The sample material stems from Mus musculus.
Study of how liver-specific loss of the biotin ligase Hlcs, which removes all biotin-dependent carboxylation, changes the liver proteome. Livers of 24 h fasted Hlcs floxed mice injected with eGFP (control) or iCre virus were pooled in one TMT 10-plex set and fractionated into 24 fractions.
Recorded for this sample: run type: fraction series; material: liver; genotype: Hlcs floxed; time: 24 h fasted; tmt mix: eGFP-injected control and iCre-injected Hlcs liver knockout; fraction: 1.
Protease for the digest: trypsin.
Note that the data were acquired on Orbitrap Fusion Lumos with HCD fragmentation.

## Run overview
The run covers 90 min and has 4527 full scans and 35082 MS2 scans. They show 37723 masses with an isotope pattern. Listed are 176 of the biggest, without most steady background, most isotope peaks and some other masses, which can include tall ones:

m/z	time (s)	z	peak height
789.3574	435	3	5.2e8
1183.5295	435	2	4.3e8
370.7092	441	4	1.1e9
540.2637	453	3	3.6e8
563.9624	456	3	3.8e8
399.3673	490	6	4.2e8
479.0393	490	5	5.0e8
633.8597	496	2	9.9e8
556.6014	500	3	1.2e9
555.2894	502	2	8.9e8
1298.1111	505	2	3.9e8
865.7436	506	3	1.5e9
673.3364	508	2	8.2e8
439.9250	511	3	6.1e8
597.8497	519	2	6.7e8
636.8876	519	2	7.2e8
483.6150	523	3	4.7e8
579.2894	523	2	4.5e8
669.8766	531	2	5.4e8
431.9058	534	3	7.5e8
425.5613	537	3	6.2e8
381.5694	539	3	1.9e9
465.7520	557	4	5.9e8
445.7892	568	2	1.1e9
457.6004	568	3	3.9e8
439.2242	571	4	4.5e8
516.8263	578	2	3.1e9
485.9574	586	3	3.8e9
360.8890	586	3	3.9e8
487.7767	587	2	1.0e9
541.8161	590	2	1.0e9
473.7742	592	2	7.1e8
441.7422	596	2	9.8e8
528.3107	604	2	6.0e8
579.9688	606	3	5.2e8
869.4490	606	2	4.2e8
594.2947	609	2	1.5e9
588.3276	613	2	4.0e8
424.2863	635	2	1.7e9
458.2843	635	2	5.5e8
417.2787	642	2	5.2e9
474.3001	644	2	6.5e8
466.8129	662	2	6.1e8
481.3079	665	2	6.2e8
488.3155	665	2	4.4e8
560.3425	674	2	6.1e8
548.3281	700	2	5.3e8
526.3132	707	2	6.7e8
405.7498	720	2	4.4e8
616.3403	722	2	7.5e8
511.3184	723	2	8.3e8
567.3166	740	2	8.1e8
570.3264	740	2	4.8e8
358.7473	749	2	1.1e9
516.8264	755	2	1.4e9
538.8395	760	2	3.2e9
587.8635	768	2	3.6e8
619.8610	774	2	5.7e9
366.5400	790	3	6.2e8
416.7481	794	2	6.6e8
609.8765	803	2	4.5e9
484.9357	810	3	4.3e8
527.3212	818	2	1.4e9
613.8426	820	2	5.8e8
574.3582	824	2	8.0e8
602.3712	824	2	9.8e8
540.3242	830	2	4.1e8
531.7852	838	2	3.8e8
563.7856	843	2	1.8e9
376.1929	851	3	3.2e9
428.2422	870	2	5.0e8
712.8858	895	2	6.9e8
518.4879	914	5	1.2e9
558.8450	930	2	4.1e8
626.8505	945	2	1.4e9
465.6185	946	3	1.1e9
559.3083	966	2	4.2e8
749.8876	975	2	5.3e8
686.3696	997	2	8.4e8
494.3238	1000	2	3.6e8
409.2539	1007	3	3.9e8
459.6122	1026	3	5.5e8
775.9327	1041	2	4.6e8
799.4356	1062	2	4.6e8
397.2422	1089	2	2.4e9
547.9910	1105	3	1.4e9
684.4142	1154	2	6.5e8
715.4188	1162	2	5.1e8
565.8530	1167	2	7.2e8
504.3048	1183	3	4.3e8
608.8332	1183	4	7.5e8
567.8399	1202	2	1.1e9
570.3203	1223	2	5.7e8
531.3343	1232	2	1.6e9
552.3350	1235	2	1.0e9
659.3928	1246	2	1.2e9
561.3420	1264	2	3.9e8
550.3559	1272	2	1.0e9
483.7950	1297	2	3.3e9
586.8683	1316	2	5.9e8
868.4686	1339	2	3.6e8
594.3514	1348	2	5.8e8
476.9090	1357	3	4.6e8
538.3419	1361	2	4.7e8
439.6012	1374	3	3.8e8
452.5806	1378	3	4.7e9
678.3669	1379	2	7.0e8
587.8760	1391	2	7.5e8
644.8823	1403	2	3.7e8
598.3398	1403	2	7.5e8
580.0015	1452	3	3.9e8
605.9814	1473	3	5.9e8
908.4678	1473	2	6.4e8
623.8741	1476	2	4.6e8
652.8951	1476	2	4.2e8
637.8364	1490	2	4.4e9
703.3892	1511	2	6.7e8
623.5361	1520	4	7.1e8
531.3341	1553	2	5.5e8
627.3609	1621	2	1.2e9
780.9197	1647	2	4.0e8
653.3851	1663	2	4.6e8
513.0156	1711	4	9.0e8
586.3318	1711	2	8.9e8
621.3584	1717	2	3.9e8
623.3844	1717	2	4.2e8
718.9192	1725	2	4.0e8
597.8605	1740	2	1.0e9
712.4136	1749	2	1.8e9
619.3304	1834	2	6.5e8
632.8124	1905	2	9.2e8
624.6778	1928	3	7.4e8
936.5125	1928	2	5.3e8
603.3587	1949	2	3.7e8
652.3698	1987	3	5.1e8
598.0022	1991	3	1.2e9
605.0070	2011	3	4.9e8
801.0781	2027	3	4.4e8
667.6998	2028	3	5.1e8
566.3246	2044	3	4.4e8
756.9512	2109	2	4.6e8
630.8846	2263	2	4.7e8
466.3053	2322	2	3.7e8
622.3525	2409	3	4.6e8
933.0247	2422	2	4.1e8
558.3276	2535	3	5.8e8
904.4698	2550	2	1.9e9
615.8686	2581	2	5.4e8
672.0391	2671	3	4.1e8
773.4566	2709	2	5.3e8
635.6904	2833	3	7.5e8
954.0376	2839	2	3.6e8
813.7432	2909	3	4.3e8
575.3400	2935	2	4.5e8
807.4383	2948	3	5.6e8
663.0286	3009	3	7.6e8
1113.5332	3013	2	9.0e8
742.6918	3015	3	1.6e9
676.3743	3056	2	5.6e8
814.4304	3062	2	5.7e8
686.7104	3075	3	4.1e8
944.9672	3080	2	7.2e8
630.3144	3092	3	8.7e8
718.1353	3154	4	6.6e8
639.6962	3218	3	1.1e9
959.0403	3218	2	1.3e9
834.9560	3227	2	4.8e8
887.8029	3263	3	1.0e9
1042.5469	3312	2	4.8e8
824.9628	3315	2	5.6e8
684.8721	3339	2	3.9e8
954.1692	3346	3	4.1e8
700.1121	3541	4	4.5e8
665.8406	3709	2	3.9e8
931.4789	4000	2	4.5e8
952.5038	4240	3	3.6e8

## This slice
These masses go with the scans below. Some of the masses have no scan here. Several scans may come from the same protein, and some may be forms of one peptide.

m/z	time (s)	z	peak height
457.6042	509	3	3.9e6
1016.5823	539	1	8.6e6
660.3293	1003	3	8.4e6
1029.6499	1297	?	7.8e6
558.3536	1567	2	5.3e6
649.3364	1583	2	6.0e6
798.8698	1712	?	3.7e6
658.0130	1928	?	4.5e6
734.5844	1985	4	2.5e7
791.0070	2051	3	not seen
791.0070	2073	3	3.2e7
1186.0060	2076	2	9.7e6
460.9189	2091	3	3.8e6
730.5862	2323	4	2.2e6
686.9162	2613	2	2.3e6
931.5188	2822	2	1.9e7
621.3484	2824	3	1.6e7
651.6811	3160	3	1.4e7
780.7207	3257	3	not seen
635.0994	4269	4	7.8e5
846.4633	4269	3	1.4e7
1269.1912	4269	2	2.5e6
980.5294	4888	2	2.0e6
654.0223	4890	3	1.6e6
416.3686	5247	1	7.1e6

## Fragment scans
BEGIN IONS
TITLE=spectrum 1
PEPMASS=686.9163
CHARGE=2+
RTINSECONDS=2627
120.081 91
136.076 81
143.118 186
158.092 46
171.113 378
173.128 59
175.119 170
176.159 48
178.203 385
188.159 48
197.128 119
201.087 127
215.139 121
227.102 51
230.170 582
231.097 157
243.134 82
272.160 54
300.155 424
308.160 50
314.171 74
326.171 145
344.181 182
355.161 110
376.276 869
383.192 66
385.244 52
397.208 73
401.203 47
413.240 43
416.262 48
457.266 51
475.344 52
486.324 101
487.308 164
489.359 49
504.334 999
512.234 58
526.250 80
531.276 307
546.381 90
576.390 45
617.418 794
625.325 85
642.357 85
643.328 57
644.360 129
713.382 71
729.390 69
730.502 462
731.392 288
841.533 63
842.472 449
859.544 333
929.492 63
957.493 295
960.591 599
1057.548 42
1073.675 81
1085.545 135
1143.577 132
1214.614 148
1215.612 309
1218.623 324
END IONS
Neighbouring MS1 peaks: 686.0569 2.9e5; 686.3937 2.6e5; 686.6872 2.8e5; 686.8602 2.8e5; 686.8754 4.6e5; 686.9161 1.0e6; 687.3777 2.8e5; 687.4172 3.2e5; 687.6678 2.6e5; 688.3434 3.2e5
Peak identities: y_1 at 376.276, y_2 at 504.334, y_3 at 617.418, y_4 at 730.502, y_5 at 859.544, y_6 at 960.591, y_7 at 1073.675, b_2 at 171.113, b_3 at 300.155, b_4 at 413.240, b_6 at 643.328, y_2-H2O at 486.324, y_2-NH3 at 487.308, y_5-H2O at 841.533, b_6-H2O at 625.325, a_2 at 143.118, a_3 at 272.160, a_4 at 385.244, IT-H2O internal at 197.128, AE internal at 201.087, IT internal at 215.139, TE internal at 231.097, EI internal at 243.134, AEI internal at 314.171, EIT-H2O internal at 326.171, EIT internal at 344.181, ITEL internal at 457.266, cleaved tag at 230.170
First choice: VAEITELIQK[+229.1629]
Chance of being right: 99%
Runners-up: none in contention
Source protein: Exosome complex component RRP45 (Exosc9, Q9JHI7)

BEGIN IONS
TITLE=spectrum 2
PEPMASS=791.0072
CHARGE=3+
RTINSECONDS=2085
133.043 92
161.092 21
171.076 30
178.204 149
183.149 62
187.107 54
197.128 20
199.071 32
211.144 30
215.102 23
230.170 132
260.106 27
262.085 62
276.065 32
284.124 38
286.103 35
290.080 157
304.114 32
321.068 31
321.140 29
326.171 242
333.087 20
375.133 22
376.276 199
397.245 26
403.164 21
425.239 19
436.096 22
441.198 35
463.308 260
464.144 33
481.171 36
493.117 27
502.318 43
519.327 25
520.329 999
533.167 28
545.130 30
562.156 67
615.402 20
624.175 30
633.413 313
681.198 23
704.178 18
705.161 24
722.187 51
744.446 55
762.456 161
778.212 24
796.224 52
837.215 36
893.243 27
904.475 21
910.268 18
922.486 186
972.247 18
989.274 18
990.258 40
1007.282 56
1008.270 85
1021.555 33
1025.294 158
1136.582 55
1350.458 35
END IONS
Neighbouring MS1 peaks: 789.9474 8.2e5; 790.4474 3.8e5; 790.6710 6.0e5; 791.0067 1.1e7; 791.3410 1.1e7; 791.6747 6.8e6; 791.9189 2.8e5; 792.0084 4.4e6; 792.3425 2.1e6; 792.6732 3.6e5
Peak identities: y_1 at 376.276, y_2 at 463.308, y_3 at 520.329, y_4 at 633.413, y_5 at 762.456, y_6 at 922.486, y_7 at 1021.555, y_8 at 1136.582, b_3 at 304.114, b_4 at 464.144, b_5 at 624.175, b_6 at 681.198, b_7 at 796.224, b_8 at 910.268, b_9 at 1025.294, b_12 at 1350.458, y_3-H2O at 502.318, y_4-H2O at 615.402, y_5-H2O at 744.446, y_6-H2O at 904.475, b_2-H2O at 171.076, b_3-H2O at 286.103, b_7-H2O at 778.212, b_8-NH3 at 893.243, b_9-H2O at 1007.282, b_9-NH3 at 1008.270, a_2 at 161.092, PI-CO internal at 183.149, DV-CO internal at 187.107, PI internal at 211.144, DV internal at 215.102, VC[+57.0215] internal at 260.106, C[+57.0215]E-CO internal at 262.085, DC[+57.0215] internal at 276.065, C[+57.0215]E internal at 290.080, C[+57.0215]C[+57.0215] internal at 321.068, DPI internal at 326.171, C[+57.0215]GD internal at 333.087, DVC[+57.0215] internal at 375.133, C[+57.0215]EI internal at 403.164, PIDV internal at 425.239, DC[+57.0215]C[+57.0215] internal at 436.096, DPID internal at 441.198, DC[+57.0215]C[+57.0215]G internal at 493.117, immonium C(cam) at 133.043, cleaved tag at 230.170
First choice: STDC[+57.0215]C[+57.0215]GDNDPIDVC[+57.0215]EIGSK[+229.1629]
Chance of being right: 99%
Runners-up: none in contention
Source protein: Inorganic pyrophosphatase 2, mitochondrial (Ppa2, Q91VM9)

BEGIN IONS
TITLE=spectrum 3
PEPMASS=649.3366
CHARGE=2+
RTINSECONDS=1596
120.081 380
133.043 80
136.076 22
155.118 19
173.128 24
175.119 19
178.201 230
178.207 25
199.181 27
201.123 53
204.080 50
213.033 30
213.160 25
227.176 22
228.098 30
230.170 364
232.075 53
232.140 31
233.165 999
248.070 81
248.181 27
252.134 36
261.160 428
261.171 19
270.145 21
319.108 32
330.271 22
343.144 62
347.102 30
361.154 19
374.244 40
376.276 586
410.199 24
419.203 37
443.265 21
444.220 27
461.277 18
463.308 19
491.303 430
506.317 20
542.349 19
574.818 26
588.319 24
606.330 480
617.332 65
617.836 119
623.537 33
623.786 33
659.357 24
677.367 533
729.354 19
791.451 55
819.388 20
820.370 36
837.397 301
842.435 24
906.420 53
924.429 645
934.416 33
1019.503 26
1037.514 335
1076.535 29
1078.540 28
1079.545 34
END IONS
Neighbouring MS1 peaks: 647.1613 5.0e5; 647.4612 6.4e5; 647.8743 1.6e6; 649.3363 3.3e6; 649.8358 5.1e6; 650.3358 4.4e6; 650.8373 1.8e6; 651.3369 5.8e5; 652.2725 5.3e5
Peak identities: y_1 at 376.276, y_2 at 491.303, y_3 at 606.330, y_4 at 677.367, y_5 at 837.397, y_5++ at 419.203, y_6 at 924.429, y_7 at 1037.514, b_2 at 261.160, b_3 at 374.244, b_4 at 461.277, y_3-H2O at 588.319, y_4-H2O at 659.357, y_5-H2O at 819.388, y_5-NH3 at 820.370, y_5-H2O++ at 410.199, y_6-H2O at 906.420, y_7-H2O at 1019.503, b_4-H2O at 443.265, a_2 at 233.165, LS-CO internal at 173.128, IL-CO internal at 199.181, LS internal at 201.123, C[+57.0215]A-CO internal at 204.080, IL internal at 227.176, C[+57.0215]A internal at 232.075, SC[+57.0215] internal at 248.070, SC[+57.0215]A internal at 319.108, LSC[+57.0215]-H2O internal at 343.144, C[+57.0215]AD internal at 347.102, LSC[+57.0215] internal at 361.154, immonium F at 120.081, immonium C(cam) at 133.043, cleaved tag at 230.170
First choice: FILSC[+57.0215]ADDK[+229.1629]
Chance of being right: 99%
Runners-up: none in contention
Source protein: Platelet-activating factor acetylhydrolase IB subunit beta (Pafah1b1, P63005)

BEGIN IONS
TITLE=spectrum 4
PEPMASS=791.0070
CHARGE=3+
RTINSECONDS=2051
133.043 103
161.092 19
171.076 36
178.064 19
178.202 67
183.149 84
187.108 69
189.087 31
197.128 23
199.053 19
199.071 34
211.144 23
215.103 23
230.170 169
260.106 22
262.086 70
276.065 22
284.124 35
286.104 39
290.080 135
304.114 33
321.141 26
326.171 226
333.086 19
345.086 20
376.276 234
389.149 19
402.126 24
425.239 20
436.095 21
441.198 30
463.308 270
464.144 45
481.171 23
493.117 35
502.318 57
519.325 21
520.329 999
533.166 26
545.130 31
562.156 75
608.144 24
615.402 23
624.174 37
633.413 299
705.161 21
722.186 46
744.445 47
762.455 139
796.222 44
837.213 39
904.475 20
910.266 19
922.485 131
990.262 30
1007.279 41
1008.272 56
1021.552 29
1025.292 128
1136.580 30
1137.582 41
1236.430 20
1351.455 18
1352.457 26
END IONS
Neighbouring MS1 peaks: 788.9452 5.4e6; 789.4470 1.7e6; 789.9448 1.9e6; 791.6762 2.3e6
Same precursor as scan 2. Shared peaks include scan 2's y_1, y_2, y_3, y_4, y_5, y_6, y_7 and y_8.
Peak identities: y_1 at 376.276, y_2 at 463.308, y_3 at 520.329, y_4 at 633.413, y_5 at 762.455, y_6 at 922.485, y_7 at 1021.552, y_8 at 1136.580, b_2 at 189.087, b_3 at 304.114, b_4 at 464.144, b_5 at 624.174, b_7 at 796.222, b_8 at 910.266, b_9 at 1025.292, y_3-H2O at 502.318, y_4-H2O at 615.402, y_5-H2O at 744.445, y_6-H2O at 904.475, b_2-H2O at 171.076, b_3-H2O at 286.104, b_9-H2O at 1007.279, b_9-NH3 at 1008.272, a_2 at 161.092, PI-CO internal at 183.149, DV-CO internal at 187.108, PI internal at 211.144, DV internal at 215.103, VC[+57.0215] internal at 260.106, C[+57.0215]E-CO internal at 262.086, DC[+57.0215] internal at 276.065, C[+57.0215]E internal at 290.080, DPI internal at 326.171, C[+57.0215]GD internal at 333.086, VC[+57.0215]E internal at 389.149, GDND internal at 402.126, PIDV internal at 425.239, DC[+57.0215]C[+57.0215] internal at 436.095, DPID internal at 441.198, DC[+57.0215]C[+57.0215]G internal at 493.117, immonium C(cam) at 133.043, cleaved tag at 230.170, y_8 isotope at 1137.582
First choice: STDC[+57.0215]C[+57.0215]GDNDPIDVC[+57.0215]EIGSK[+229.1629]
Chance of being right: 99%
Runners-up: none in contention
Source protein: Inorganic pyrophosphatase 2, mitochondrial (Ppa2, Q91VM9)

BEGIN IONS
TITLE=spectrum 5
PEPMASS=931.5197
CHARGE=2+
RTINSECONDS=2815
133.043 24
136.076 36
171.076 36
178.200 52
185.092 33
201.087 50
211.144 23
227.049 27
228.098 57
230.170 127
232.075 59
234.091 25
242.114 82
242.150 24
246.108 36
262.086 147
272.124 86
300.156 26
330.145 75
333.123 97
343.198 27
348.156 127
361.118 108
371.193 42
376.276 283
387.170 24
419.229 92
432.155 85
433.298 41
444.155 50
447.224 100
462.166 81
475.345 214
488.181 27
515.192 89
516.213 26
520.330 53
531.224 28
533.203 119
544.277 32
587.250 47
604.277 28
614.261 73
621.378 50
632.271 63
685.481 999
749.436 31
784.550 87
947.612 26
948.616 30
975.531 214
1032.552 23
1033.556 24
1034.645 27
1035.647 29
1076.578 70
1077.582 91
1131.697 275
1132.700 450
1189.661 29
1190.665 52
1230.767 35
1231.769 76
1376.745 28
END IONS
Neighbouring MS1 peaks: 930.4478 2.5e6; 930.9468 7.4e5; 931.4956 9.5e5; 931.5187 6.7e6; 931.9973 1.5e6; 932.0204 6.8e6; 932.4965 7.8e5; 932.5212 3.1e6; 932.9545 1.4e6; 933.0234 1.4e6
Peak identities: y_1 at 376.276, y_2 at 475.345, y_4 at 685.481, y_5 at 784.550, y_6 at 947.612, y_7 at 1034.645, y_8 at 1131.697, y_9 at 1230.767, b_2 at 262.086, b_3 at 333.123, b_4 at 462.166, b_5 at 533.203, b_6 at 632.271, b_4-H2O at 444.155, b_5-H2O at 515.192, b_6-H2O at 614.261, a_2 at 234.091, a_6 at 604.277, PS internal at 185.092, AE internal at 201.087, PI internal at 211.144, C[+57.0215]A internal at 232.075, AEA internal at 272.124, EAV internal at 300.156, PSY-H2O internal at 330.145, PSY internal at 348.156, C[+57.0215]AE internal at 361.118, AEAV internal at 371.193, C[+57.0215]AEA internal at 432.155, VPSY internal at 447.224, PSYVP internal at 544.277, immonium C(cam) at 133.043, immonium Y at 136.076, cleaved tag at 230.170, y_6 isotope at 948.616, y_7 isotope at 1035.647
First choice: TC[+57.0215]AEAVVPSYVPIVK[+229.1629]
Chance of being right: 99%
Runners-up: none in contention
Source protein: Oxygen-dependent coproporphyrinogen-III oxidase, mitochondrial (Cpox, P36552)

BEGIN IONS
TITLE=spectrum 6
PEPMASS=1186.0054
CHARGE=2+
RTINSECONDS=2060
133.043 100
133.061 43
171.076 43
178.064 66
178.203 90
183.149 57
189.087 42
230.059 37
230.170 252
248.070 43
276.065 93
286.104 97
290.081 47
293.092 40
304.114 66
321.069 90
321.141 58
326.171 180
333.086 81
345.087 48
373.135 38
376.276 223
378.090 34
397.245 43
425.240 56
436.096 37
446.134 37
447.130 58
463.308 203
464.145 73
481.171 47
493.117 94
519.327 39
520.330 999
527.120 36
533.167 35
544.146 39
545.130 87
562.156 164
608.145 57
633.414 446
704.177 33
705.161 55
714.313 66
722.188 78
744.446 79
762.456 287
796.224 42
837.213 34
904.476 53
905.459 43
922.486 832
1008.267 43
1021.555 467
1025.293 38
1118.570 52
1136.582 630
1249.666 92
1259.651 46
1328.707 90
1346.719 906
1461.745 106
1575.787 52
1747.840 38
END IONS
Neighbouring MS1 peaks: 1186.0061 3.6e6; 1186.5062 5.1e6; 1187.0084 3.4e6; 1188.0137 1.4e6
Same neutral mass as scan 4, at another charge and at about the same time. Recurring here: scan 4's y_1, y_2, y_3, y_4, y_5, y_6, y_7 and y_8.
Peak identities: y_1 at 376.276, y_2 at 463.308, y_3 at 520.330, y_4 at 633.414, y_5 at 762.456, y_6 at 922.486, y_7 at 1021.555, y_8 at 1136.582, y_9 at 1249.666, y_10 at 1346.719, y_11 at 1461.745, y_12 at 1575.787, y_14 at 1747.840, b_2 at 189.087, b_3 at 304.114, b_4 at 464.145, b_7 at 796.224, b_9 at 1025.293, y_5-H2O at 744.446, y_6-H2O at 904.476, y_6-NH3 at 905.459, y_8-H2O at 1118.570, y_10-H2O at 1328.707, b_2-H2O at 171.076, b_3-H2O at 286.104, b_4-H2O at 446.134, b_9-NH3 at 1008.267, DC[+57.0215]-CO internal at 248.070, DC[+57.0215] internal at 276.065, C[+57.0215]E internal at 290.081, C[+57.0215]C[+57.0215] internal at 321.069, DPI internal at 326.171, C[+57.0215]GD internal at 333.086, C[+57.0215]C[+57.0215]G internal at 378.090, PIDV internal at 425.240, DC[+57.0215]C[+57.0215] internal at 436.096, C[+57.0215]GDN internal at 447.130, DC[+57.0215]C[+57.0215]G internal at 493.117, PIDVC[+57.0215]E internal at 714.313, immonium C(cam) at 133.043, cleaved tag at 230.170
First choice: STDC[+57.0215]C[+57.0215]GDNDPIDVC[+57.0215]EIGSK[+229.1629]
Chance of being right: 99%
Runners-up: none in contention
Source protein: Inorganic pyrophosphatase 2, mitochondrial (Ppa2, Q91VM9)

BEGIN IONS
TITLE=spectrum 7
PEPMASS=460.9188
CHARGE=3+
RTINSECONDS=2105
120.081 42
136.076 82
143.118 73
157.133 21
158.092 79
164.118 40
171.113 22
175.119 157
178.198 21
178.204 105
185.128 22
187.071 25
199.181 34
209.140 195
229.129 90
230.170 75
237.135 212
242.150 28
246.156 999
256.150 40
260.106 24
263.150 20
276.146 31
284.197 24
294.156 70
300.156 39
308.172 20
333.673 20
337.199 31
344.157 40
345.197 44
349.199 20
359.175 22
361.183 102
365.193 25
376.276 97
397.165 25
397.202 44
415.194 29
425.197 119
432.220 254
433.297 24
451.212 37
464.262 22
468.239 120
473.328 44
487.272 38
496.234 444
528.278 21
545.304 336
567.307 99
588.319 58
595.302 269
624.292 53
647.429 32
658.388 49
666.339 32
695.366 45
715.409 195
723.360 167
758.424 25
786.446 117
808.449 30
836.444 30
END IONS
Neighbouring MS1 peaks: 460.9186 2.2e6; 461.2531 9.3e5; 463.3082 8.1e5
Peak identities: no ion series assigned
First choice: unidentified

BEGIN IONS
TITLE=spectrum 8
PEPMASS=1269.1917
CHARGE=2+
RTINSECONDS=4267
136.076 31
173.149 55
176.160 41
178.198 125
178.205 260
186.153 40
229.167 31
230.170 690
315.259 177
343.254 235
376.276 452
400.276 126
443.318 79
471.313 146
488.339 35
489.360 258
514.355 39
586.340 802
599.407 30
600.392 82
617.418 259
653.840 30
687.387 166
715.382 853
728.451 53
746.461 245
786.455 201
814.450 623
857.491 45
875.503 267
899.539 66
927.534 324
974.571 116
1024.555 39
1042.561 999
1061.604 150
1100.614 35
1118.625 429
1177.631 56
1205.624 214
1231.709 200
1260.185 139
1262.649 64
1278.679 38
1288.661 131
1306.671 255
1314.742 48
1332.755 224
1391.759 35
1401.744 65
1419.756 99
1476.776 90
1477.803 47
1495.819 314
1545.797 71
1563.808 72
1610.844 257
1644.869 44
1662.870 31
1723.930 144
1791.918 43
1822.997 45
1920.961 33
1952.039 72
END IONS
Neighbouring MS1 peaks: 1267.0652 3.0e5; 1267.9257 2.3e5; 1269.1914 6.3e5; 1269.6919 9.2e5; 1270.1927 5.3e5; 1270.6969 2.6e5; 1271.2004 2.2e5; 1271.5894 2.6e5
Peak identities: y_1 at 376.276, y_2 at 489.360, y_3 at 617.418, y_4 at 746.461, y_5 at 875.503, y_6 at 974.571, y_7 at 1061.604, y_8 at 1118.625, y_9 at 1231.709, y_10 at 1332.755, y_11 at 1495.819, y_12 at 1610.844, y_13 at 1723.930, y_14 at 1822.997, y_15 at 1952.039, b_1 at 343.254, b_2 at 400.276, b_3 at 471.313, b_4 at 586.340, b_5 at 715.382, b_6 at 814.450, b_7 at 927.534, b_8 at 1042.561, b_9 at 1205.624, b_10 at 1306.671, b_11 at 1419.756, b_12 at 1476.776, b_13 at 1563.808, b_14 at 1662.870, b_15 at 1791.918, b_16 at 1920.961, y_3-H2O at 599.407, y_3-NH3 at 600.392, y_4-H2O at 728.451, y_5-H2O at 857.491, y_8-H2O at 1100.614, y_10-H2O at 1314.742, y_11-H2O at 1477.803, b_8-H2O at 1024.555, b_10-H2O at 1288.661, b_11-H2O at 1401.744, b_13-H2O at 1545.797, b_14-H2O at 1644.869, a_1 at 315.259, a_3 at 443.318, a_5 at 687.387, a_6 at 786.455, a_7 at 899.539, a_9 at 1177.631, a_10 at 1278.679, a_11 at 1391.759, precursor-H2O++ at 1260.185, immonium Y at 136.076, cleaved tag at 230.170
First choice: [+229.1629]-LGADEVIDYTLGSVEEQLK[+229.1629]
Chance of being right: 99%
Runners-up: none in contention
Source protein: NAD(P)H oxidoreductase RTN4IP1, mitochondrial (Rtn4ip1, Q924D0)

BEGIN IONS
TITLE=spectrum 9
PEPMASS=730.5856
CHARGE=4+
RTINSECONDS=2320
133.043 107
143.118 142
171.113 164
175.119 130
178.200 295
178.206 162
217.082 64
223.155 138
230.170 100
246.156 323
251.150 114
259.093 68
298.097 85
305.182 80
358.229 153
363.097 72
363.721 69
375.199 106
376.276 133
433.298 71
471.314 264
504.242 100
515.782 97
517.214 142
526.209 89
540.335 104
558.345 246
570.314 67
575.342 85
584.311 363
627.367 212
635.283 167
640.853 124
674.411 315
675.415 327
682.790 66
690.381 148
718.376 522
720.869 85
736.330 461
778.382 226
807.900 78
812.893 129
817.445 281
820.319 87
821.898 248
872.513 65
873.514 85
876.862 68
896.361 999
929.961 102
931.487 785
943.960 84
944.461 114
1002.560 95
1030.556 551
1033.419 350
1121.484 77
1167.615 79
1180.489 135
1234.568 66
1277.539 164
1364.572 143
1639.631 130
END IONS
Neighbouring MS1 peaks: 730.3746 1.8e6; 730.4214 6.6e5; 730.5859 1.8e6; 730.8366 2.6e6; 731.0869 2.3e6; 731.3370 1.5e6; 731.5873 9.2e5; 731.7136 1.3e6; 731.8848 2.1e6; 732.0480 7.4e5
Peak identities: y_1 at 175.119, y_2 at 246.156, y_3 at 375.199, y_4 at 504.242, y_5 at 635.283, y_6 at 736.330, y_7 at 896.361, y_8 at 1033.419, y_8++ at 517.214, y_9 at 1180.489, y_10 at 1277.539, y_11 at 1364.572, y_11++ at 682.790, y_13 at 1639.631, y_13++ at 820.319, y_14++ at 876.862, b_2 at 358.229, b_3 at 471.314, b_4 at 558.345, b_5 at 718.376, b_6 at 817.445, b_7 at 931.487, b_8 at 1030.556, b_9 at 1167.615, b_9++ at 584.311, b_10++ at 640.853, b_11++ at 720.869, b_12++ at 778.382, b_13++ at 821.898, b_15++ at 943.960, b_4-H2O at 540.335, b_13-H2O++ at 812.893, a_5 at 690.381, a_8 at 1002.560, HI-CO internal at 223.155, HI internal at 251.150, EE internal at 259.093, HC[+57.0215] internal at 298.097, C[+57.0215]DS internal at 363.097, HIC[+57.0215]D internal at 526.209, immonium C(cam) at 133.043, cleaved tag at 230.170, b_15++ isotope at 944.461
First choice: [+229.1629]-GAISC[+57.0215]VNVHIC[+57.0215]DSPFHC[+57.0215]TMEEAR
Chance of being right: 99%
Runners-up: none in contention
Source protein: Inorganic pyrophosphatase 2, mitochondrial (Ppa2, Q91VM9)

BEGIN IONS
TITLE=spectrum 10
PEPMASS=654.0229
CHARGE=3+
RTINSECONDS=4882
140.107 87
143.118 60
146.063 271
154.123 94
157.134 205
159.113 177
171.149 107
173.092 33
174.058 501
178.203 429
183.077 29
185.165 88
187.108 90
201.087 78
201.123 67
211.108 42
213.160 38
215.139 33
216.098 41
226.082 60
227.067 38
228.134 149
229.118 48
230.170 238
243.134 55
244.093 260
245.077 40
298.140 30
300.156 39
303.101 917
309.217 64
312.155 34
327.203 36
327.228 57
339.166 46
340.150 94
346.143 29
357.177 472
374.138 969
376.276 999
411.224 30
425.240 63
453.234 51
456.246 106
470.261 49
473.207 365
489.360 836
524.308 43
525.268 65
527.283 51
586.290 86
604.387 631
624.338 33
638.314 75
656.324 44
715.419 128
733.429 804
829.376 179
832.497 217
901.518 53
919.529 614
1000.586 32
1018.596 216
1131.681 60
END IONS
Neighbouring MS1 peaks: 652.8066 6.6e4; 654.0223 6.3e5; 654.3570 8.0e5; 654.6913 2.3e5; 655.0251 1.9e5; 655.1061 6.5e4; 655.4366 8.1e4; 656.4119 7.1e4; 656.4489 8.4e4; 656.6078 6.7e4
Peak identities: y_1 at 376.276, y_2 at 489.360, y_3 at 604.387, y_4 at 733.429, y_5 at 832.497, y_6 at 919.529, y_7 at 1018.596, y_8 at 1131.681, b_1 at 174.058, b_2 at 303.101, b_3 at 374.138, b_4 at 473.207, b_5 at 586.290, b_7 at 829.376, y_4-H2O at 715.419, y_6-H2O at 901.518, y_7-H2O at 1000.586, a_1 at 146.063, a_3 at 346.143, VS-CO internal at 159.113, EA-CO internal at 173.092, EA-H2O internal at 183.077, VL-CO internal at 185.165, VS internal at 187.108, EA internal at 201.087, VE-CO internal at 201.123, VE-H2O internal at 211.108, VL internal at 213.160, EL-CO internal at 215.139, NE-CO internal at 216.098, NE-H2O internal at 226.082, ED-H2O internal at 227.067, LN internal at 228.134, VE internal at 229.118, EL internal at 243.134, NE internal at 244.093, ED internal at 245.077, EAV internal at 300.156, VLN internal at 327.203, LNE-H2O internal at 339.166, LNE internal at 357.177, VLNE internal at 456.246, LNEL internal at 470.261, cleaved tag at 230.170
First choice: [+42.0106]-MEAVLNELVSVEDLK[+229.1629]
Chance of being right: 99%
Runners-up: none in contention
Source protein: Mitochondrial fission 1 protein (Fis1, Q9CQ92)

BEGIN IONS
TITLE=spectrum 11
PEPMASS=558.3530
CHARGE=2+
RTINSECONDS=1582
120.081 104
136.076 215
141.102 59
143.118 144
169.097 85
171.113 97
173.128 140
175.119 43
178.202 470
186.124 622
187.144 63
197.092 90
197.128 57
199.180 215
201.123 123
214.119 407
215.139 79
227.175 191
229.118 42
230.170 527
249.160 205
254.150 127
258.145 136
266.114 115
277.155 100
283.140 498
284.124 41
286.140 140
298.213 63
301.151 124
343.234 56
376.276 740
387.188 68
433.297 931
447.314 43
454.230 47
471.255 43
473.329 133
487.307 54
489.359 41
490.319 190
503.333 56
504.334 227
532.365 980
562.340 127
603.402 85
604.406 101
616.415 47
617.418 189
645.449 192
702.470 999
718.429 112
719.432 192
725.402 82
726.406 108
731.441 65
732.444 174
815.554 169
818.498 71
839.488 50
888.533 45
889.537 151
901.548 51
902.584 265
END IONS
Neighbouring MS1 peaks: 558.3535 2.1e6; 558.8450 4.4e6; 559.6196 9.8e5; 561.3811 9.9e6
Peak identities: y_1 at 376.276, y_2 at 433.297, y_3 at 532.365, y_4 at 645.449, y_5 at 702.470, y_6 at 815.554, y_7 at 902.584, b_2 at 214.119, b_3 at 301.151, b_5 at 471.255, b_2-NH3 at 197.092, b_3-H2O at 283.140, b_3-NH3 at 284.124, b_5-NH3 at 454.230, a_2 at 186.124, IG-CO internal at 143.118, IG internal at 171.113, SI-CO internal at 173.128, SI internal at 201.123, SIG internal at 258.145, cleaved tag at 230.170
First choice: NVSIGIVGK[+229.1629]
Chance of being right: 99%
Runners-up: none in contention
Source protein: Proteasome subunit alpha type-1 (Psma1, Q9R1P4)

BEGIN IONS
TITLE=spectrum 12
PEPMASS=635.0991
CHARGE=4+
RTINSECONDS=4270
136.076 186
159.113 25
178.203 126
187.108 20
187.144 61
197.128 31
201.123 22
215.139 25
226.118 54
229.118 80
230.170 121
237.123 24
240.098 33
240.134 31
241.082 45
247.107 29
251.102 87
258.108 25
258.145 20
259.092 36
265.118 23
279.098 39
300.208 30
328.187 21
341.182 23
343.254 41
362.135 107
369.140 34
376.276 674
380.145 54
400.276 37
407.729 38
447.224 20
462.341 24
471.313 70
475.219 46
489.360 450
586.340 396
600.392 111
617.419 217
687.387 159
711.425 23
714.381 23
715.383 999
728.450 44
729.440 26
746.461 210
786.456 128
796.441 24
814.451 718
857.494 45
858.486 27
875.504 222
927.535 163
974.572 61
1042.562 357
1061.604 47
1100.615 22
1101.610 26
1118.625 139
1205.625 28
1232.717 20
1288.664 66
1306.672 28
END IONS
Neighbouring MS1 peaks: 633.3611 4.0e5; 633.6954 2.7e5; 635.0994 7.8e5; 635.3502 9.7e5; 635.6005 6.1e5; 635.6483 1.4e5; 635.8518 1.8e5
The same neutral mass as scan 8, at another charge and at about the same time. The peaks in common include that scan's y_1, y_2, y_3, y_4, y_5, y_6, y_7 and y_8.
Peak identities: y_1 at 376.276, y_2 at 489.360, y_3 at 617.419, y_4 at 746.461, y_5 at 875.504, y_6 at 974.572, y_7 at 1061.604, y_8 at 1118.625, b_1 at 343.254, b_2 at 400.276, b_3 at 471.313, b_4 at 586.340, b_5 at 715.383, b_6 at 814.451, b_7 at 927.535, b_8 at 1042.562, b_9 at 1205.625, b_10 at 1306.672, y_3-NH3 at 600.392, y_4-H2O at 728.450, y_4-NH3 at 729.440, y_5-H2O at 857.494, y_8-H2O at 1100.615, b_6-H2O at 796.441, b_10-H2O at 1288.664, a_5 at 687.387, a_6 at 786.456, SV-CO internal at 159.113, SV internal at 187.108, TL-CO internal at 187.144, TL-H2O internal at 197.128, EV-CO internal at 201.123, TL internal at 215.139, EV internal at 229.118, YT-CO internal at 237.123, EQ-H2O internal at 240.098, LGS-H2O internal at 240.134, EE-H2O internal at 241.082, YT-H2O internal at 247.107, DY-CO internal at 251.102, EQ internal at 258.108, LGS internal at 258.145, EE internal at 259.092, YT internal at 265.118, DY internal at 279.098, VID internal at 328.187, DYT-H2O internal at 362.135, DYT internal at 380.145, immonium Y at 136.076, cleaved tag at 230.170, y_8-H2O isotope at 1101.610
First choice: [+229.1629]-LGADEVIDYTLGSVEEQLK[+229.1629]
Chance of being right: 99%
Runners-up: none in contention
Source protein: NAD(P)H oxidoreductase RTN4IP1, mitochondrial (Rtn4ip1, Q924D0)

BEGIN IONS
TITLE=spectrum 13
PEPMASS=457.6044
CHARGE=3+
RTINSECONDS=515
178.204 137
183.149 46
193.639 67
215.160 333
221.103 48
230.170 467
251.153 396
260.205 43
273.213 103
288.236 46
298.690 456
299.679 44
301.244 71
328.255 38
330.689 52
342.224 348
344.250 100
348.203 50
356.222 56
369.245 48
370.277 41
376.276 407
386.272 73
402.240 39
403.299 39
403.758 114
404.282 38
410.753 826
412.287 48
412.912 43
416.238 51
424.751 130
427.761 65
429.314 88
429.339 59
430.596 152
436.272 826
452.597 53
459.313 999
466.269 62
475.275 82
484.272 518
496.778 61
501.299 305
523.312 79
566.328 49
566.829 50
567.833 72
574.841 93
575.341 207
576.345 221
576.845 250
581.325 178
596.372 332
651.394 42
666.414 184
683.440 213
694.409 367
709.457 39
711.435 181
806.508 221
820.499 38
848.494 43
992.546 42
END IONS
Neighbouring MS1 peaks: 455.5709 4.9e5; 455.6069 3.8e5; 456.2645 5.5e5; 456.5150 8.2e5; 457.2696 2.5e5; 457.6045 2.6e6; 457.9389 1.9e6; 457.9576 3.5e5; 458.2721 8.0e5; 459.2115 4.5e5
Peak identities: y_1 at 376.276, y_2 at 523.312, y_3++ at 330.689, b_1 at 386.272, b_1++ at 193.639, b_2 at 501.299, b_2++ at 251.153, b_3++ at 299.679, b_4 at 711.435, b_4++ at 356.222, b_5 at 848.494, b_5++ at 424.751, y_2-CH4SO at 459.313, y_3-CH4SO at 596.372, y_3-CH4SO++ at 298.690, y_4-CH4SO at 709.457, y_5-CH4SO at 806.508, b_2-NH3 at 484.272, b_3-NH3 at 581.325, b_4-NH3 at 694.409, b_5-NH3++ at 416.238, a_4 at 683.440, a_5 at 820.499, precursor-CH4SO+++ at 436.272, PLH internal at 348.203, cleaved tag at 230.170
First choice: [+229.1629]-RDPLHM[+15.9949]K[+229.1629]
Chance of being right: 99%
Runners-up: none in contention
Source protein: NAD(P)H oxidoreductase RTN4IP1, mitochondrial (Rtn4ip1, Q924D0)

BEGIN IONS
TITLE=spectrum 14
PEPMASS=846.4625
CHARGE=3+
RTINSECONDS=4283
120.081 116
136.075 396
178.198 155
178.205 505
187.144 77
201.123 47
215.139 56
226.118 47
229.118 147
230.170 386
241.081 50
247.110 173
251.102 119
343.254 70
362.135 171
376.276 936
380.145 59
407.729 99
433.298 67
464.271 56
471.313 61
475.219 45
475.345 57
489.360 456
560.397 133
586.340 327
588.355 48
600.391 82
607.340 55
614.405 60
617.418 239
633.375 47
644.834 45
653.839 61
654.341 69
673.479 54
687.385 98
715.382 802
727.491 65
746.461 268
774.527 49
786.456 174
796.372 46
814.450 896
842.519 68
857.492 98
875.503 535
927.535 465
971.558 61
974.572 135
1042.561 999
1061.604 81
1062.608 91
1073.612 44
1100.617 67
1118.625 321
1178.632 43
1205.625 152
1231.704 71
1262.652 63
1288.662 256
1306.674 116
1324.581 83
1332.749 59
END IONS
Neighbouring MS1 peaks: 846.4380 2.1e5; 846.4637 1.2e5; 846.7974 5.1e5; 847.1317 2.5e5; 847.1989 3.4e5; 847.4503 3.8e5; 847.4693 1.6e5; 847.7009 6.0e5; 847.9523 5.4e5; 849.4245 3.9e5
The same neutral mass as scan 12, in a different charge state and at about the same time. Shared peaks include scan 12's y_1, y_2, y_3, y_4, y_5, y_6, y_7 and y_8.
Peak identities: y_1 at 376.276, y_2 at 489.360, y_3 at 617.418, y_4 at 746.461, y_5 at 875.503, y_6 at 974.572, y_7 at 1061.604, y_8 at 1118.625, y_9 at 1231.704, y_10 at 1332.749, b_1 at 343.254, b_3 at 471.313, b_4 at 586.340, b_5 at 715.382, b_6 at 814.450, b_7 at 927.535, b_8 at 1042.561, b_9 at 1205.625, b_10 at 1306.674, y_3-NH3 at 600.391, y_5-H2O at 857.492, y_8-H2O at 1100.617, b_10-H2O at 1288.662, a_5 at 687.385, a_6 at 786.456, TL-CO internal at 187.144, EV-CO internal at 201.123, TL internal at 215.139, EV internal at 229.118, DYT-H2O internal at 362.135, DYT internal at 380.145, immonium Y at 136.075, cleaved tag at 230.170, y_7 isotope at 1062.608
First choice: [+229.1629]-LGADEVIDYTLGSVEEQLK[+229.1629]
Chance of being right: 99%
Runners-up: none in contention
Source protein: NAD(P)H oxidoreductase RTN4IP1, mitochondrial (Rtn4ip1, Q924D0)

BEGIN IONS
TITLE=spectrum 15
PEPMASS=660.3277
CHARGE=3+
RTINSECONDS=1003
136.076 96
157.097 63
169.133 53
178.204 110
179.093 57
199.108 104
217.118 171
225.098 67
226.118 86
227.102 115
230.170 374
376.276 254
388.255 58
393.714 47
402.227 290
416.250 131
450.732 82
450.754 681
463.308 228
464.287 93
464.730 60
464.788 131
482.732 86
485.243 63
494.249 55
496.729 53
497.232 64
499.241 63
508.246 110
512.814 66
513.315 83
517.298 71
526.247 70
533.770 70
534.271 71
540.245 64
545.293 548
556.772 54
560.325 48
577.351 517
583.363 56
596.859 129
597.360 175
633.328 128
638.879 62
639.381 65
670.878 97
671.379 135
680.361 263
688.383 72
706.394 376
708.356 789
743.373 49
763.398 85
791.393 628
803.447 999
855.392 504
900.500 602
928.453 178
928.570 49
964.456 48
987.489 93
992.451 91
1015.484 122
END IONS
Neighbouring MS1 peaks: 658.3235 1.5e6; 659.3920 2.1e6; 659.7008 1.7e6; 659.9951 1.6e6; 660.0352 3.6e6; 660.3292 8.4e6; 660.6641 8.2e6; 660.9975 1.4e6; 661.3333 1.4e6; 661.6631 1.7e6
Peak identities: y_1 at 376.276, y_2 at 463.308, y_3 at 577.351, y_4 at 706.394, y_5 at 803.447, y_5++ at 402.227, y_6 at 900.500, y_6++ at 450.754, b_1 at 416.250, b_2 at 545.293, b_3 at 708.356, b_4 at 855.392, b_5 at 992.451, b_5++ at 496.729, b_6++ at 540.245, y_3-NH3 at 560.325, y_4-H2O at 688.383, y_5-NH3++ at 393.714, b_4-CH4SO at 791.393, b_5-CH4SO at 928.453, b_6-CH4SO at 1015.484, a_1 at 388.255, a_2 at 517.298, a_3 at 680.361, a_5 at 964.456, PE-CO internal at 199.108, HS internal at 225.098, PE internal at 227.102, immonium Y at 136.076, cleaved tag at 230.170, b_5++ isotope at 497.232
First choice: [+229.1629]-WEYM[+15.9949]HSPPENSK[+229.1629]
Chance of being right: 99%
Runners-up: none in contention
Source protein: Oxygen-dependent coproporphyrinogen-III oxidase, mitochondrial (Cpox, P36552)

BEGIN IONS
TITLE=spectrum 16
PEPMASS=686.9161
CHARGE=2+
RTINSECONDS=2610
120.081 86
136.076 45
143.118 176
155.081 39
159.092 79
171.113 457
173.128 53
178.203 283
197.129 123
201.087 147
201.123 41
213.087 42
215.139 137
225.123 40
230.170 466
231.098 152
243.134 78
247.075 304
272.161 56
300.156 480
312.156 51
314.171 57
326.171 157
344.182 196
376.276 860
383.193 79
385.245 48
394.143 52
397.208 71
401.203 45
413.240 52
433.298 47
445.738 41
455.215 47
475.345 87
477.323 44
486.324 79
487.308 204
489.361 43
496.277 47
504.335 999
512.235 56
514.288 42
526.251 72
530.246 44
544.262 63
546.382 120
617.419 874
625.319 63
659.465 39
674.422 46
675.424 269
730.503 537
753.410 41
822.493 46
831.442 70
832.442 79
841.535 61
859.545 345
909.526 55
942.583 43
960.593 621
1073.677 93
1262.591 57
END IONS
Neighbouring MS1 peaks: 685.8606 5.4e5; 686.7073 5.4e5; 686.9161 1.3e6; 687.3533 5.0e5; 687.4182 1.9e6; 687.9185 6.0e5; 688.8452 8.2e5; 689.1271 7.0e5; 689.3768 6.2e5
Same precursor as scan 1 and at about the same time. Shared peaks include scan 1's b_4, y_1, y_2, y_3, y_4, y_5, y_6 and y_7.
Peak identities: y_1 at 376.276, y_2 at 504.335, y_3 at 617.419, y_4 at 730.503, y_5 at 859.545, y_6 at 960.593, y_7 at 1073.677, b_2 at 171.113, b_3 at 300.156, b_4 at 413.240, b_5 at 514.288, y_2-H2O at 486.324, y_2-NH3 at 487.308, y_5-H2O at 841.535, y_6-H2O at 942.583, b_5-H2O at 496.277, b_6-H2O at 625.319, a_2 at 143.118, a_3 at 272.161, a_4 at 385.245, IT-H2O internal at 197.129, AE internal at 201.087, TE-H2O internal at 213.087, IT internal at 215.139, EI-H2O internal at 225.123, TE internal at 231.098, EI internal at 243.134, AEI internal at 314.171, EIT-H2O internal at 326.171, EIT internal at 344.182, cleaved tag at 230.170
First choice: VAEITELIQK[+229.1629]
Chance of being right: 99%
Runners-up: none in contention
Source protein: Exosome complex component RRP45 (Exosc9, Q9JHI7)

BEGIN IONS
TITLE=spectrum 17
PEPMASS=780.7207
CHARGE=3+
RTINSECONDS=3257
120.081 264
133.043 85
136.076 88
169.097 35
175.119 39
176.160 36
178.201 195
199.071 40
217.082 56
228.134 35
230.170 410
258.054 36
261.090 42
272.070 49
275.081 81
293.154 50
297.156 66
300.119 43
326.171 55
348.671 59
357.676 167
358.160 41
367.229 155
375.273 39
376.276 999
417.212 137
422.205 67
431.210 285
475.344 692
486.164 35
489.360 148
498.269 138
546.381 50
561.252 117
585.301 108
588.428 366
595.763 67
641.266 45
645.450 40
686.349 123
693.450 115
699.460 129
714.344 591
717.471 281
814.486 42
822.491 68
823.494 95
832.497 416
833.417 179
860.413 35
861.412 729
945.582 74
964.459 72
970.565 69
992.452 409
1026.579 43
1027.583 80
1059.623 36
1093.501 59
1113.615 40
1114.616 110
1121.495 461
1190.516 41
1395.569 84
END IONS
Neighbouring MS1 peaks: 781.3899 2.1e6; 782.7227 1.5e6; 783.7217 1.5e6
Peak identities: y_1 at 376.276, y_2 at 475.344, y_3 at 588.428, y_4 at 717.471, y_5 at 832.497, y_6 at 945.582, y_7 at 1059.623, b_1 at 367.229, b_2 at 498.269, b_3 at 585.301, b_3++ at 293.154, b_4 at 714.344, b_4++ at 357.676, b_5 at 861.412, b_5++ at 431.210, b_6 at 992.452, b_7 at 1121.495, b_7++ at 561.252, b_8++ at 641.266, b_9 at 1395.569, y_4-H2O at 699.460, y_5-H2O at 814.486, b_4-H2O++ at 348.671, b_5-H2O++ at 422.205, a_4 at 686.349, a_5 at 833.417, a_6 at 964.459, a_7 at 1093.501, SE-H2O internal at 199.071, SE internal at 217.082, NL internal at 228.134, ME internal at 261.090, C[+57.0215]N internal at 275.081, LDE internal at 358.160, immonium F at 120.081, immonium C(cam) at 133.043, cleaved tag at 230.170
First choice: [+229.1629]-HMSEFMEC[+57.0215]NLDELVK[+229.1629]
Chance of being right: 99%
Runners-up: none in contention
Source protein: Proteasome subunit alpha type-1 (Psma1, Q9R1P4)

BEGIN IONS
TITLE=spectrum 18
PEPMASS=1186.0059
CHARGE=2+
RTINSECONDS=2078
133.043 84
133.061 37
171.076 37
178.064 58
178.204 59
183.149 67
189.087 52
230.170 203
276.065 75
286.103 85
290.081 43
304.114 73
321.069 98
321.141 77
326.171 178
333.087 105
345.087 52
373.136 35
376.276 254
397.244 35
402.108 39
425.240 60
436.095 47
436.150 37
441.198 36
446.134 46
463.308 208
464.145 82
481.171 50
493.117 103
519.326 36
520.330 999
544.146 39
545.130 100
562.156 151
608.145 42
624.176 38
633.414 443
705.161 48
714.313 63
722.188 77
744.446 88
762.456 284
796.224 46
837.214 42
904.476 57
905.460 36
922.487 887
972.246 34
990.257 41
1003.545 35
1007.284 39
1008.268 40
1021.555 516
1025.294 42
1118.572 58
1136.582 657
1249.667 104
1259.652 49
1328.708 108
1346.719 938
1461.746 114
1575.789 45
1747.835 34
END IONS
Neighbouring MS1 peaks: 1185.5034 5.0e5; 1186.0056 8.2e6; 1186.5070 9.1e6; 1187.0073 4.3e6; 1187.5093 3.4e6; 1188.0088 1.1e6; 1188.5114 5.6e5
The same precursor as scan 6 and at about the same time. The peaks in common include scan 6's y_6, y_7, y_8, y_9, y_10, y_11, y_12 and y_14.
Peak identities: y_1 at 376.276, y_2 at 463.308, y_3 at 520.330, y_4 at 633.414, y_5 at 762.456, y_6 at 922.487, y_7 at 1021.555, y_8 at 1136.582, y_9 at 1249.667, y_10 at 1346.719, y_11 at 1461.746, y_12 at 1575.789, y_14 at 1747.835, b_2 at 189.087, b_3 at 304.114, b_4 at 464.145, b_5 at 624.176, b_7 at 796.224, b_9 at 1025.294, y_5-H2O at 744.446, y_6-H2O at 904.476, y_6-NH3 at 905.460, y_7-H2O at 1003.545, y_8-H2O at 1118.572, y_10-H2O at 1328.708, b_2-H2O at 171.076, b_3-H2O at 286.103, b_4-H2O at 446.134, b_9-H2O at 1007.284, b_9-NH3 at 1008.268, a_4 at 436.150, DC[+57.0215] internal at 276.065, C[+57.0215]E internal at 290.081, C[+57.0215]C[+57.0215] internal at 321.069, DPI internal at 326.171, C[+57.0215]GD internal at 333.087, PIDV internal at 425.240, DC[+57.0215]C[+57.0215] internal at 436.095, DPID internal at 441.198, DC[+57.0215]C[+57.0215]G internal at 493.117, PIDVC[+57.0215]E internal at 714.313, immonium C(cam) at 133.043, cleaved tag at 230.170
First choice: STDC[+57.0215]C[+57.0215]GDNDPIDVC[+57.0215]EIGSK[+229.1629]
Chance of being right: 99%
Runners-up: none in contention
Source protein: Inorganic pyrophosphatase 2, mitochondrial (Ppa2, Q91VM9)

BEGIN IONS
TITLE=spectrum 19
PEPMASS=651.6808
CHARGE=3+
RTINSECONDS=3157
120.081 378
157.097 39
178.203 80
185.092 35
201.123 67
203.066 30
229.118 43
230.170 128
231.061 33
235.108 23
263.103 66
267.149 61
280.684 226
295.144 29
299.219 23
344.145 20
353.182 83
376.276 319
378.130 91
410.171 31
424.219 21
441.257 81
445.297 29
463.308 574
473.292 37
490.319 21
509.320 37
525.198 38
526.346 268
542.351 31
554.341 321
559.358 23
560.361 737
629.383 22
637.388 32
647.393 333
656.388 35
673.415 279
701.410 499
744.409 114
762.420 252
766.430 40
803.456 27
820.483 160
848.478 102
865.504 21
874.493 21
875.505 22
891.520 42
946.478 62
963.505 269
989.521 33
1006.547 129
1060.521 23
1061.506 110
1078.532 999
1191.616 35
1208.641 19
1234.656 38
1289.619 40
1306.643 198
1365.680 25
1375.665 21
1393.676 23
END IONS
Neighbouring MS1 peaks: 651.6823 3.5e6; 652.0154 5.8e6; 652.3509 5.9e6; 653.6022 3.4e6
Peak identities: y_1 at 376.276, y_2 at 463.308, y_3 at 560.361, y_3++ at 280.684, y_4 at 647.393, y_5 at 762.420, y_6 at 875.505, b_5 at 441.257, b_6 at 554.341, b_7 at 701.410, b_8 at 848.478, b_9 at 963.505, b_10 at 1078.532, b_11 at 1191.616, b_12 at 1306.643, b_13 at 1393.676, y_2-H2O at 445.297, y_3-H2O at 542.351, y_4-H2O at 629.383, y_5-H2O at 744.409, b_9-NH3 at 946.478, b_10-H2O at 1060.521, b_10-NH3 at 1061.506, b_12-NH3 at 1289.619, b_13-H2O at 1375.665, a_3 at 299.219, a_6 at 526.346, a_7 at 673.415, a_8 at 820.483, a_13 at 1365.680, SP-CO internal at 157.097, SP internal at 185.092, DL-CO internal at 201.123, DS internal at 203.066, DL internal at 229.118, DD internal at 231.061, FD-CO internal at 235.108, FD internal at 263.103, FF-CO internal at 267.149, FF internal at 295.144, DDL internal at 344.145, FDD internal at 378.130, FFD internal at 410.171, FFDD internal at 525.198, immonium F at 120.081, cleaved tag at 230.170
First choice: RGIGGIFFDDLDSPSK[+229.1629]
Chance of being right: 99%
Runners-up: none in contention
Source protein: Oxygen-dependent coproporphyrinogen-III oxidase, mitochondrial (Cpox, P36552)

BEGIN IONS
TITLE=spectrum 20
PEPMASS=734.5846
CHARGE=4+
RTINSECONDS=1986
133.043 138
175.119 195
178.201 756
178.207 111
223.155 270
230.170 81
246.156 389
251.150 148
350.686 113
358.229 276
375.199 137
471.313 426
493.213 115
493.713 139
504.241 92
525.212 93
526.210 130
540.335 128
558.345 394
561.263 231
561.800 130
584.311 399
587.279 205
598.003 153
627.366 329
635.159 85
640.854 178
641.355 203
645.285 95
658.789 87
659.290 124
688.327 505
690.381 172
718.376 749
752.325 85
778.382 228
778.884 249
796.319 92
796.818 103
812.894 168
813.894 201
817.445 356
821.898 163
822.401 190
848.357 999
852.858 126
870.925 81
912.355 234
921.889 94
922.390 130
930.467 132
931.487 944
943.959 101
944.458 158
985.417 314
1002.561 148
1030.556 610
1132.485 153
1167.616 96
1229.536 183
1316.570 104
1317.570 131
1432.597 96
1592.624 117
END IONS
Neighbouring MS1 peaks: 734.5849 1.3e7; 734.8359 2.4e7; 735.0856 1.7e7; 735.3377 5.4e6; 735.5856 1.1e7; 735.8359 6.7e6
Against scan 9, the neutral mass is about 16.00 Da heavier. Recurring here: scan 9's b_10++, b_12++, b_13++, b_15++, y_1, y_2, y_3 and y_4. Moved by the same mass, divided by the ion's charge: that scan's y_6 to 752.325, y_7 to 912.355, y_8++ to 525.212.
Peak identities: y_1 at 175.119, y_2 at 246.156, y_3 at 375.199, y_4 at 504.241, y_6 at 752.325, y_7 at 912.355, y_8++ at 525.212, b_2 at 358.229, b_3 at 471.313, b_4 at 558.345, b_5 at 718.376, b_6 at 817.445, b_7 at 931.487, b_8 at 1030.556, b_9 at 1167.616, b_9++ at 584.311, b_10++ at 640.854, b_12++ at 778.382, b_13++ at 821.898, b_15++ at 943.959, y_5-CH4SO at 587.279, y_6-CH4SO at 688.327, y_7-CH4SO at 848.357, y_8-CH4SO at 985.417, y_8-CH4SO++ at 493.213, y_9-CH4SO at 1132.485, y_10-CH4SO at 1229.536, y_11-CH4SO at 1316.570, b_4-H2O at 540.335, b_13-H2O++ at 812.894, a_5 at 690.381, a_8 at 1002.561, HI-CO internal at 223.155, HI internal at 251.150, HIC[+57.0215]D internal at 526.210, immonium C(cam) at 133.043, cleaved tag at 230.170, y_8-CH4SO++ isotope at 493.713, b_10++ isotope at 641.355, b_12++ isotope at 778.884, b_13++ isotope at 822.401, b_15++ isotope at 944.458, y_11-CH4SO isotope at 1317.570
First choice: [+229.1629]-GAISC[+57.0215]VNVHIC[+57.0215]DSPFHC[+57.0215]TM[+15.9949]EEAR
Chance of being right: 99%
Runners-up: none in contention
Source protein: Inorganic pyrophosphatase 2, mitochondrial (Ppa2, Q91VM9)

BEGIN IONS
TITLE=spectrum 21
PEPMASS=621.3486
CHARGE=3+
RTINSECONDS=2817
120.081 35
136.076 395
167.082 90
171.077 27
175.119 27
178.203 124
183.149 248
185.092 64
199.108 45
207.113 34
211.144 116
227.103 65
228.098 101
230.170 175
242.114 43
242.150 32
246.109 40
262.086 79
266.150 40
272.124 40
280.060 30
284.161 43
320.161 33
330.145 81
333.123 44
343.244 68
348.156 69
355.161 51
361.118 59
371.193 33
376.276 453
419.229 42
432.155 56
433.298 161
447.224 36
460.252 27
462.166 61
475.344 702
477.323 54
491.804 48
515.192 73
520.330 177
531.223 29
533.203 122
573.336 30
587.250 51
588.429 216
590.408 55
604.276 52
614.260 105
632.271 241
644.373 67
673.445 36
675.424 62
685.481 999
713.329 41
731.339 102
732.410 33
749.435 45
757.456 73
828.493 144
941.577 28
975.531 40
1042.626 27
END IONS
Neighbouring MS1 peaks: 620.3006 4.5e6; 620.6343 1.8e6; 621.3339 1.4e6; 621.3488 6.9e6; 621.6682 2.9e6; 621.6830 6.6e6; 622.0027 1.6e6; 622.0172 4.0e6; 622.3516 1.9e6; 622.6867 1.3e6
Same neutral mass as scan 5, in a different charge state and at about the same time. The peaks in common include scan 5's b_2, b_3, b_4, b_5, b_6, y_1, y_2 and y_4.
Peak identities: y_1 at 376.276, y_2 at 475.344, y_3 at 588.429, y_4 at 685.481, y_4++ at 343.244, b_2 at 262.086, b_3 at 333.123, b_4 at 462.166, b_5 at 533.203, b_6 at 632.271, b_7 at 731.339, b_5-H2O at 515.192, b_6-H2O at 614.260, b_7-H2O at 713.329, a_6 at 604.276, PS-H2O internal at 167.082, PI-CO internal at 183.149, PS internal at 185.092, PI internal at 211.144, VPS-H2O internal at 266.150, AEA internal at 272.124, VPS internal at 284.161, PSY-H2O internal at 330.145, PSY internal at 348.156, C[+57.0215]AE internal at 361.118, AEAV internal at 371.193, C[+57.0215]AEA internal at 432.155, VPSY internal at 447.224, immonium Y at 136.076, cleaved tag at 230.170
First choice: TC[+57.0215]AEAVVPSYVPIVK[+229.1629]
Chance of being right: 99%
Runners-up: none in contention
Source protein: Oxygen-dependent coproporphyrinogen-III oxidase, mitochondrial (Cpox, P36552)

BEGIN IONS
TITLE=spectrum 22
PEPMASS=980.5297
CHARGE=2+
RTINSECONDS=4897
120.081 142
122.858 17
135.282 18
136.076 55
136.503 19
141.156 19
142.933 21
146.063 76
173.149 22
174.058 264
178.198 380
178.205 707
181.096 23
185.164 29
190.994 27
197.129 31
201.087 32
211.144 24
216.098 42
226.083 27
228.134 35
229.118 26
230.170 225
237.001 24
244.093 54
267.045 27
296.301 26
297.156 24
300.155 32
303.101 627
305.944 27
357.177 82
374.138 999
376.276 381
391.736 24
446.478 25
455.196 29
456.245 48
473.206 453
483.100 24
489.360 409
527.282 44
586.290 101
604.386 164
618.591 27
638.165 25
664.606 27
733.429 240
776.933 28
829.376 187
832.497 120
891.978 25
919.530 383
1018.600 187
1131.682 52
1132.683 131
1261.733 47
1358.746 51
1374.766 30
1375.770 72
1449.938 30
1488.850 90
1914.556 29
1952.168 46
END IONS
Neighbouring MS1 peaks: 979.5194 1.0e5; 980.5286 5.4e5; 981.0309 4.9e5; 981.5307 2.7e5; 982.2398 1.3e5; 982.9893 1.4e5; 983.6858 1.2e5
The same neutral mass as scan 10, in a different charge state and at about the same time. Recurring here: that scan's y_1, y_2, y_3, y_4, y_5, y_6, y_7 and y_8.
Peak identities: y_1 at 376.276, y_2 at 489.360, y_3 at 604.386, y_4 at 733.429, y_5 at 832.497, y_6 at 919.530, y_7 at 1018.600, y_8 at 1131.682, y_10 at 1374.766, b_1 at 174.058, b_2 at 303.101, b_3 at 374.138, b_4 at 473.206, b_5 at 586.290, b_7 at 829.376, b_4-H2O at 455.196, a_1 at 146.063, EA internal at 201.087, NE-CO internal at 216.098, NE-H2O internal at 226.083, LN internal at 228.134, VE internal at 229.118, NE internal at 244.093, EAV internal at 300.155, LNE internal at 357.177, VLNE internal at 456.245, cleaved tag at 230.170
First choice: [+42.0106]-MEAVLNELVSVEDLK[+229.1629]
Chance of being right: 99%
Runners-up: none in contention
Source protein: Mitochondrial fission 1 protein (Fis1, Q9CQ92)

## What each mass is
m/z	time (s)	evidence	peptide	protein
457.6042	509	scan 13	[+229.1629]-RDPLHM[+15.9949]K[+229.1629]	Rtn4ip1
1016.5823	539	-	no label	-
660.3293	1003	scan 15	[+229.1629]-WEYM[+15.9949]HSPPENSK[+229.1629]	Cpox
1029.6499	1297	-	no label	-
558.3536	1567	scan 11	NVSIGIVGK[+229.1629]	Psma1
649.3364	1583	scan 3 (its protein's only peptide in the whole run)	FILSC[+57.0215]ADDK[+229.1629]	Pafah1b1 (rests on one peptide)
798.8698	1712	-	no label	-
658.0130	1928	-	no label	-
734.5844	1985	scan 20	[+229.1629]-GAISC[+57.0215]VNVHIC[+57.0215]DSPFHC[+57.0215]TM[+15.9949]EEAR	Ppa2
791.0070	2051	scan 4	STDC[+57.0215]C[+57.0215]GDNDPIDVC[+57.0215]EIGSK[+229.1629]	Ppa2
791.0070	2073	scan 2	STDC[+57.0215]C[+57.0215]GDNDPIDVC[+57.0215]EIGSK[+229.1629]	Ppa2
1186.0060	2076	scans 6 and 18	STDC[+57.0215]C[+57.0215]GDNDPIDVC[+57.0215]EIGSK[+229.1629]	Ppa2
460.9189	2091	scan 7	no label	-
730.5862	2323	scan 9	[+229.1629]-GAISC[+57.0215]VNVHIC[+57.0215]DSPFHC[+57.0215]TMEEAR	Ppa2
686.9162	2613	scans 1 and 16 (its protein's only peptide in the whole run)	VAEITELIQK[+229.1629]	Exosc9 (rests on one peptide)
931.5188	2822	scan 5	TC[+57.0215]AEAVVPSYVPIVK[+229.1629]	Cpox
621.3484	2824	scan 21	TC[+57.0215]AEAVVPSYVPIVK[+229.1629]	Cpox
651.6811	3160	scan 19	RGIGGIFFDDLDSPSK[+229.1629]	Cpox
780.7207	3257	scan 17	[+229.1629]-HMSEFMEC[+57.0215]NLDELVK[+229.1629]	Psma1
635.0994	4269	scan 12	[+229.1629]-LGADEVIDYTLGSVEEQLK[+229.1629]	Rtn4ip1
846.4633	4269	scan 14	[+229.1629]-LGADEVIDYTLGSVEEQLK[+229.1629]	Rtn4ip1
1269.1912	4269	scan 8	[+229.1629]-LGADEVIDYTLGSVEEQLK[+229.1629]	Rtn4ip1
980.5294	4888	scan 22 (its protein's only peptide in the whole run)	[+42.0106]-MEAVLNELVSVEDLK[+229.1629]	Fis1 (rests on one peptide)
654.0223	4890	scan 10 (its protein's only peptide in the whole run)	[+42.0106]-MEAVLNELVSVEDLK[+229.1629]	Fis1 (rests on one peptide)
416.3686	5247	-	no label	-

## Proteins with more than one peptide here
- Scans 2, 4, 6, 9, 18 and 20: 2 peptides of Inorganic pyrophosphatase 2, mitochondrial (Ppa2, Q91VM9). These scans cover residues 153-171 and 281-303 of its 330 residues.
- Scans 5, 15, 19 and 21: 3 peptides of Oxygen-dependent coproporphyrinogen-III oxidase, mitochondrial (Cpox, P36552). These scans cover residues 321-336, 345-359 and 416-427 of its 443 residues.
- Scans 8, 12, 13 and 14: 2 peptides of NAD(P)H oxidoreductase RTN4IP1, mitochondrial (Rtn4ip1, Q924D0). These scans cover residues 103-109 and 247-265 of its 396 residues.
- Scans 11 and 17: 2 peptides of Proteasome subunit alpha type-1 (Psma1, Q9R1P4). These scans cover residues 175-189 and 209-217 of its 263 residues.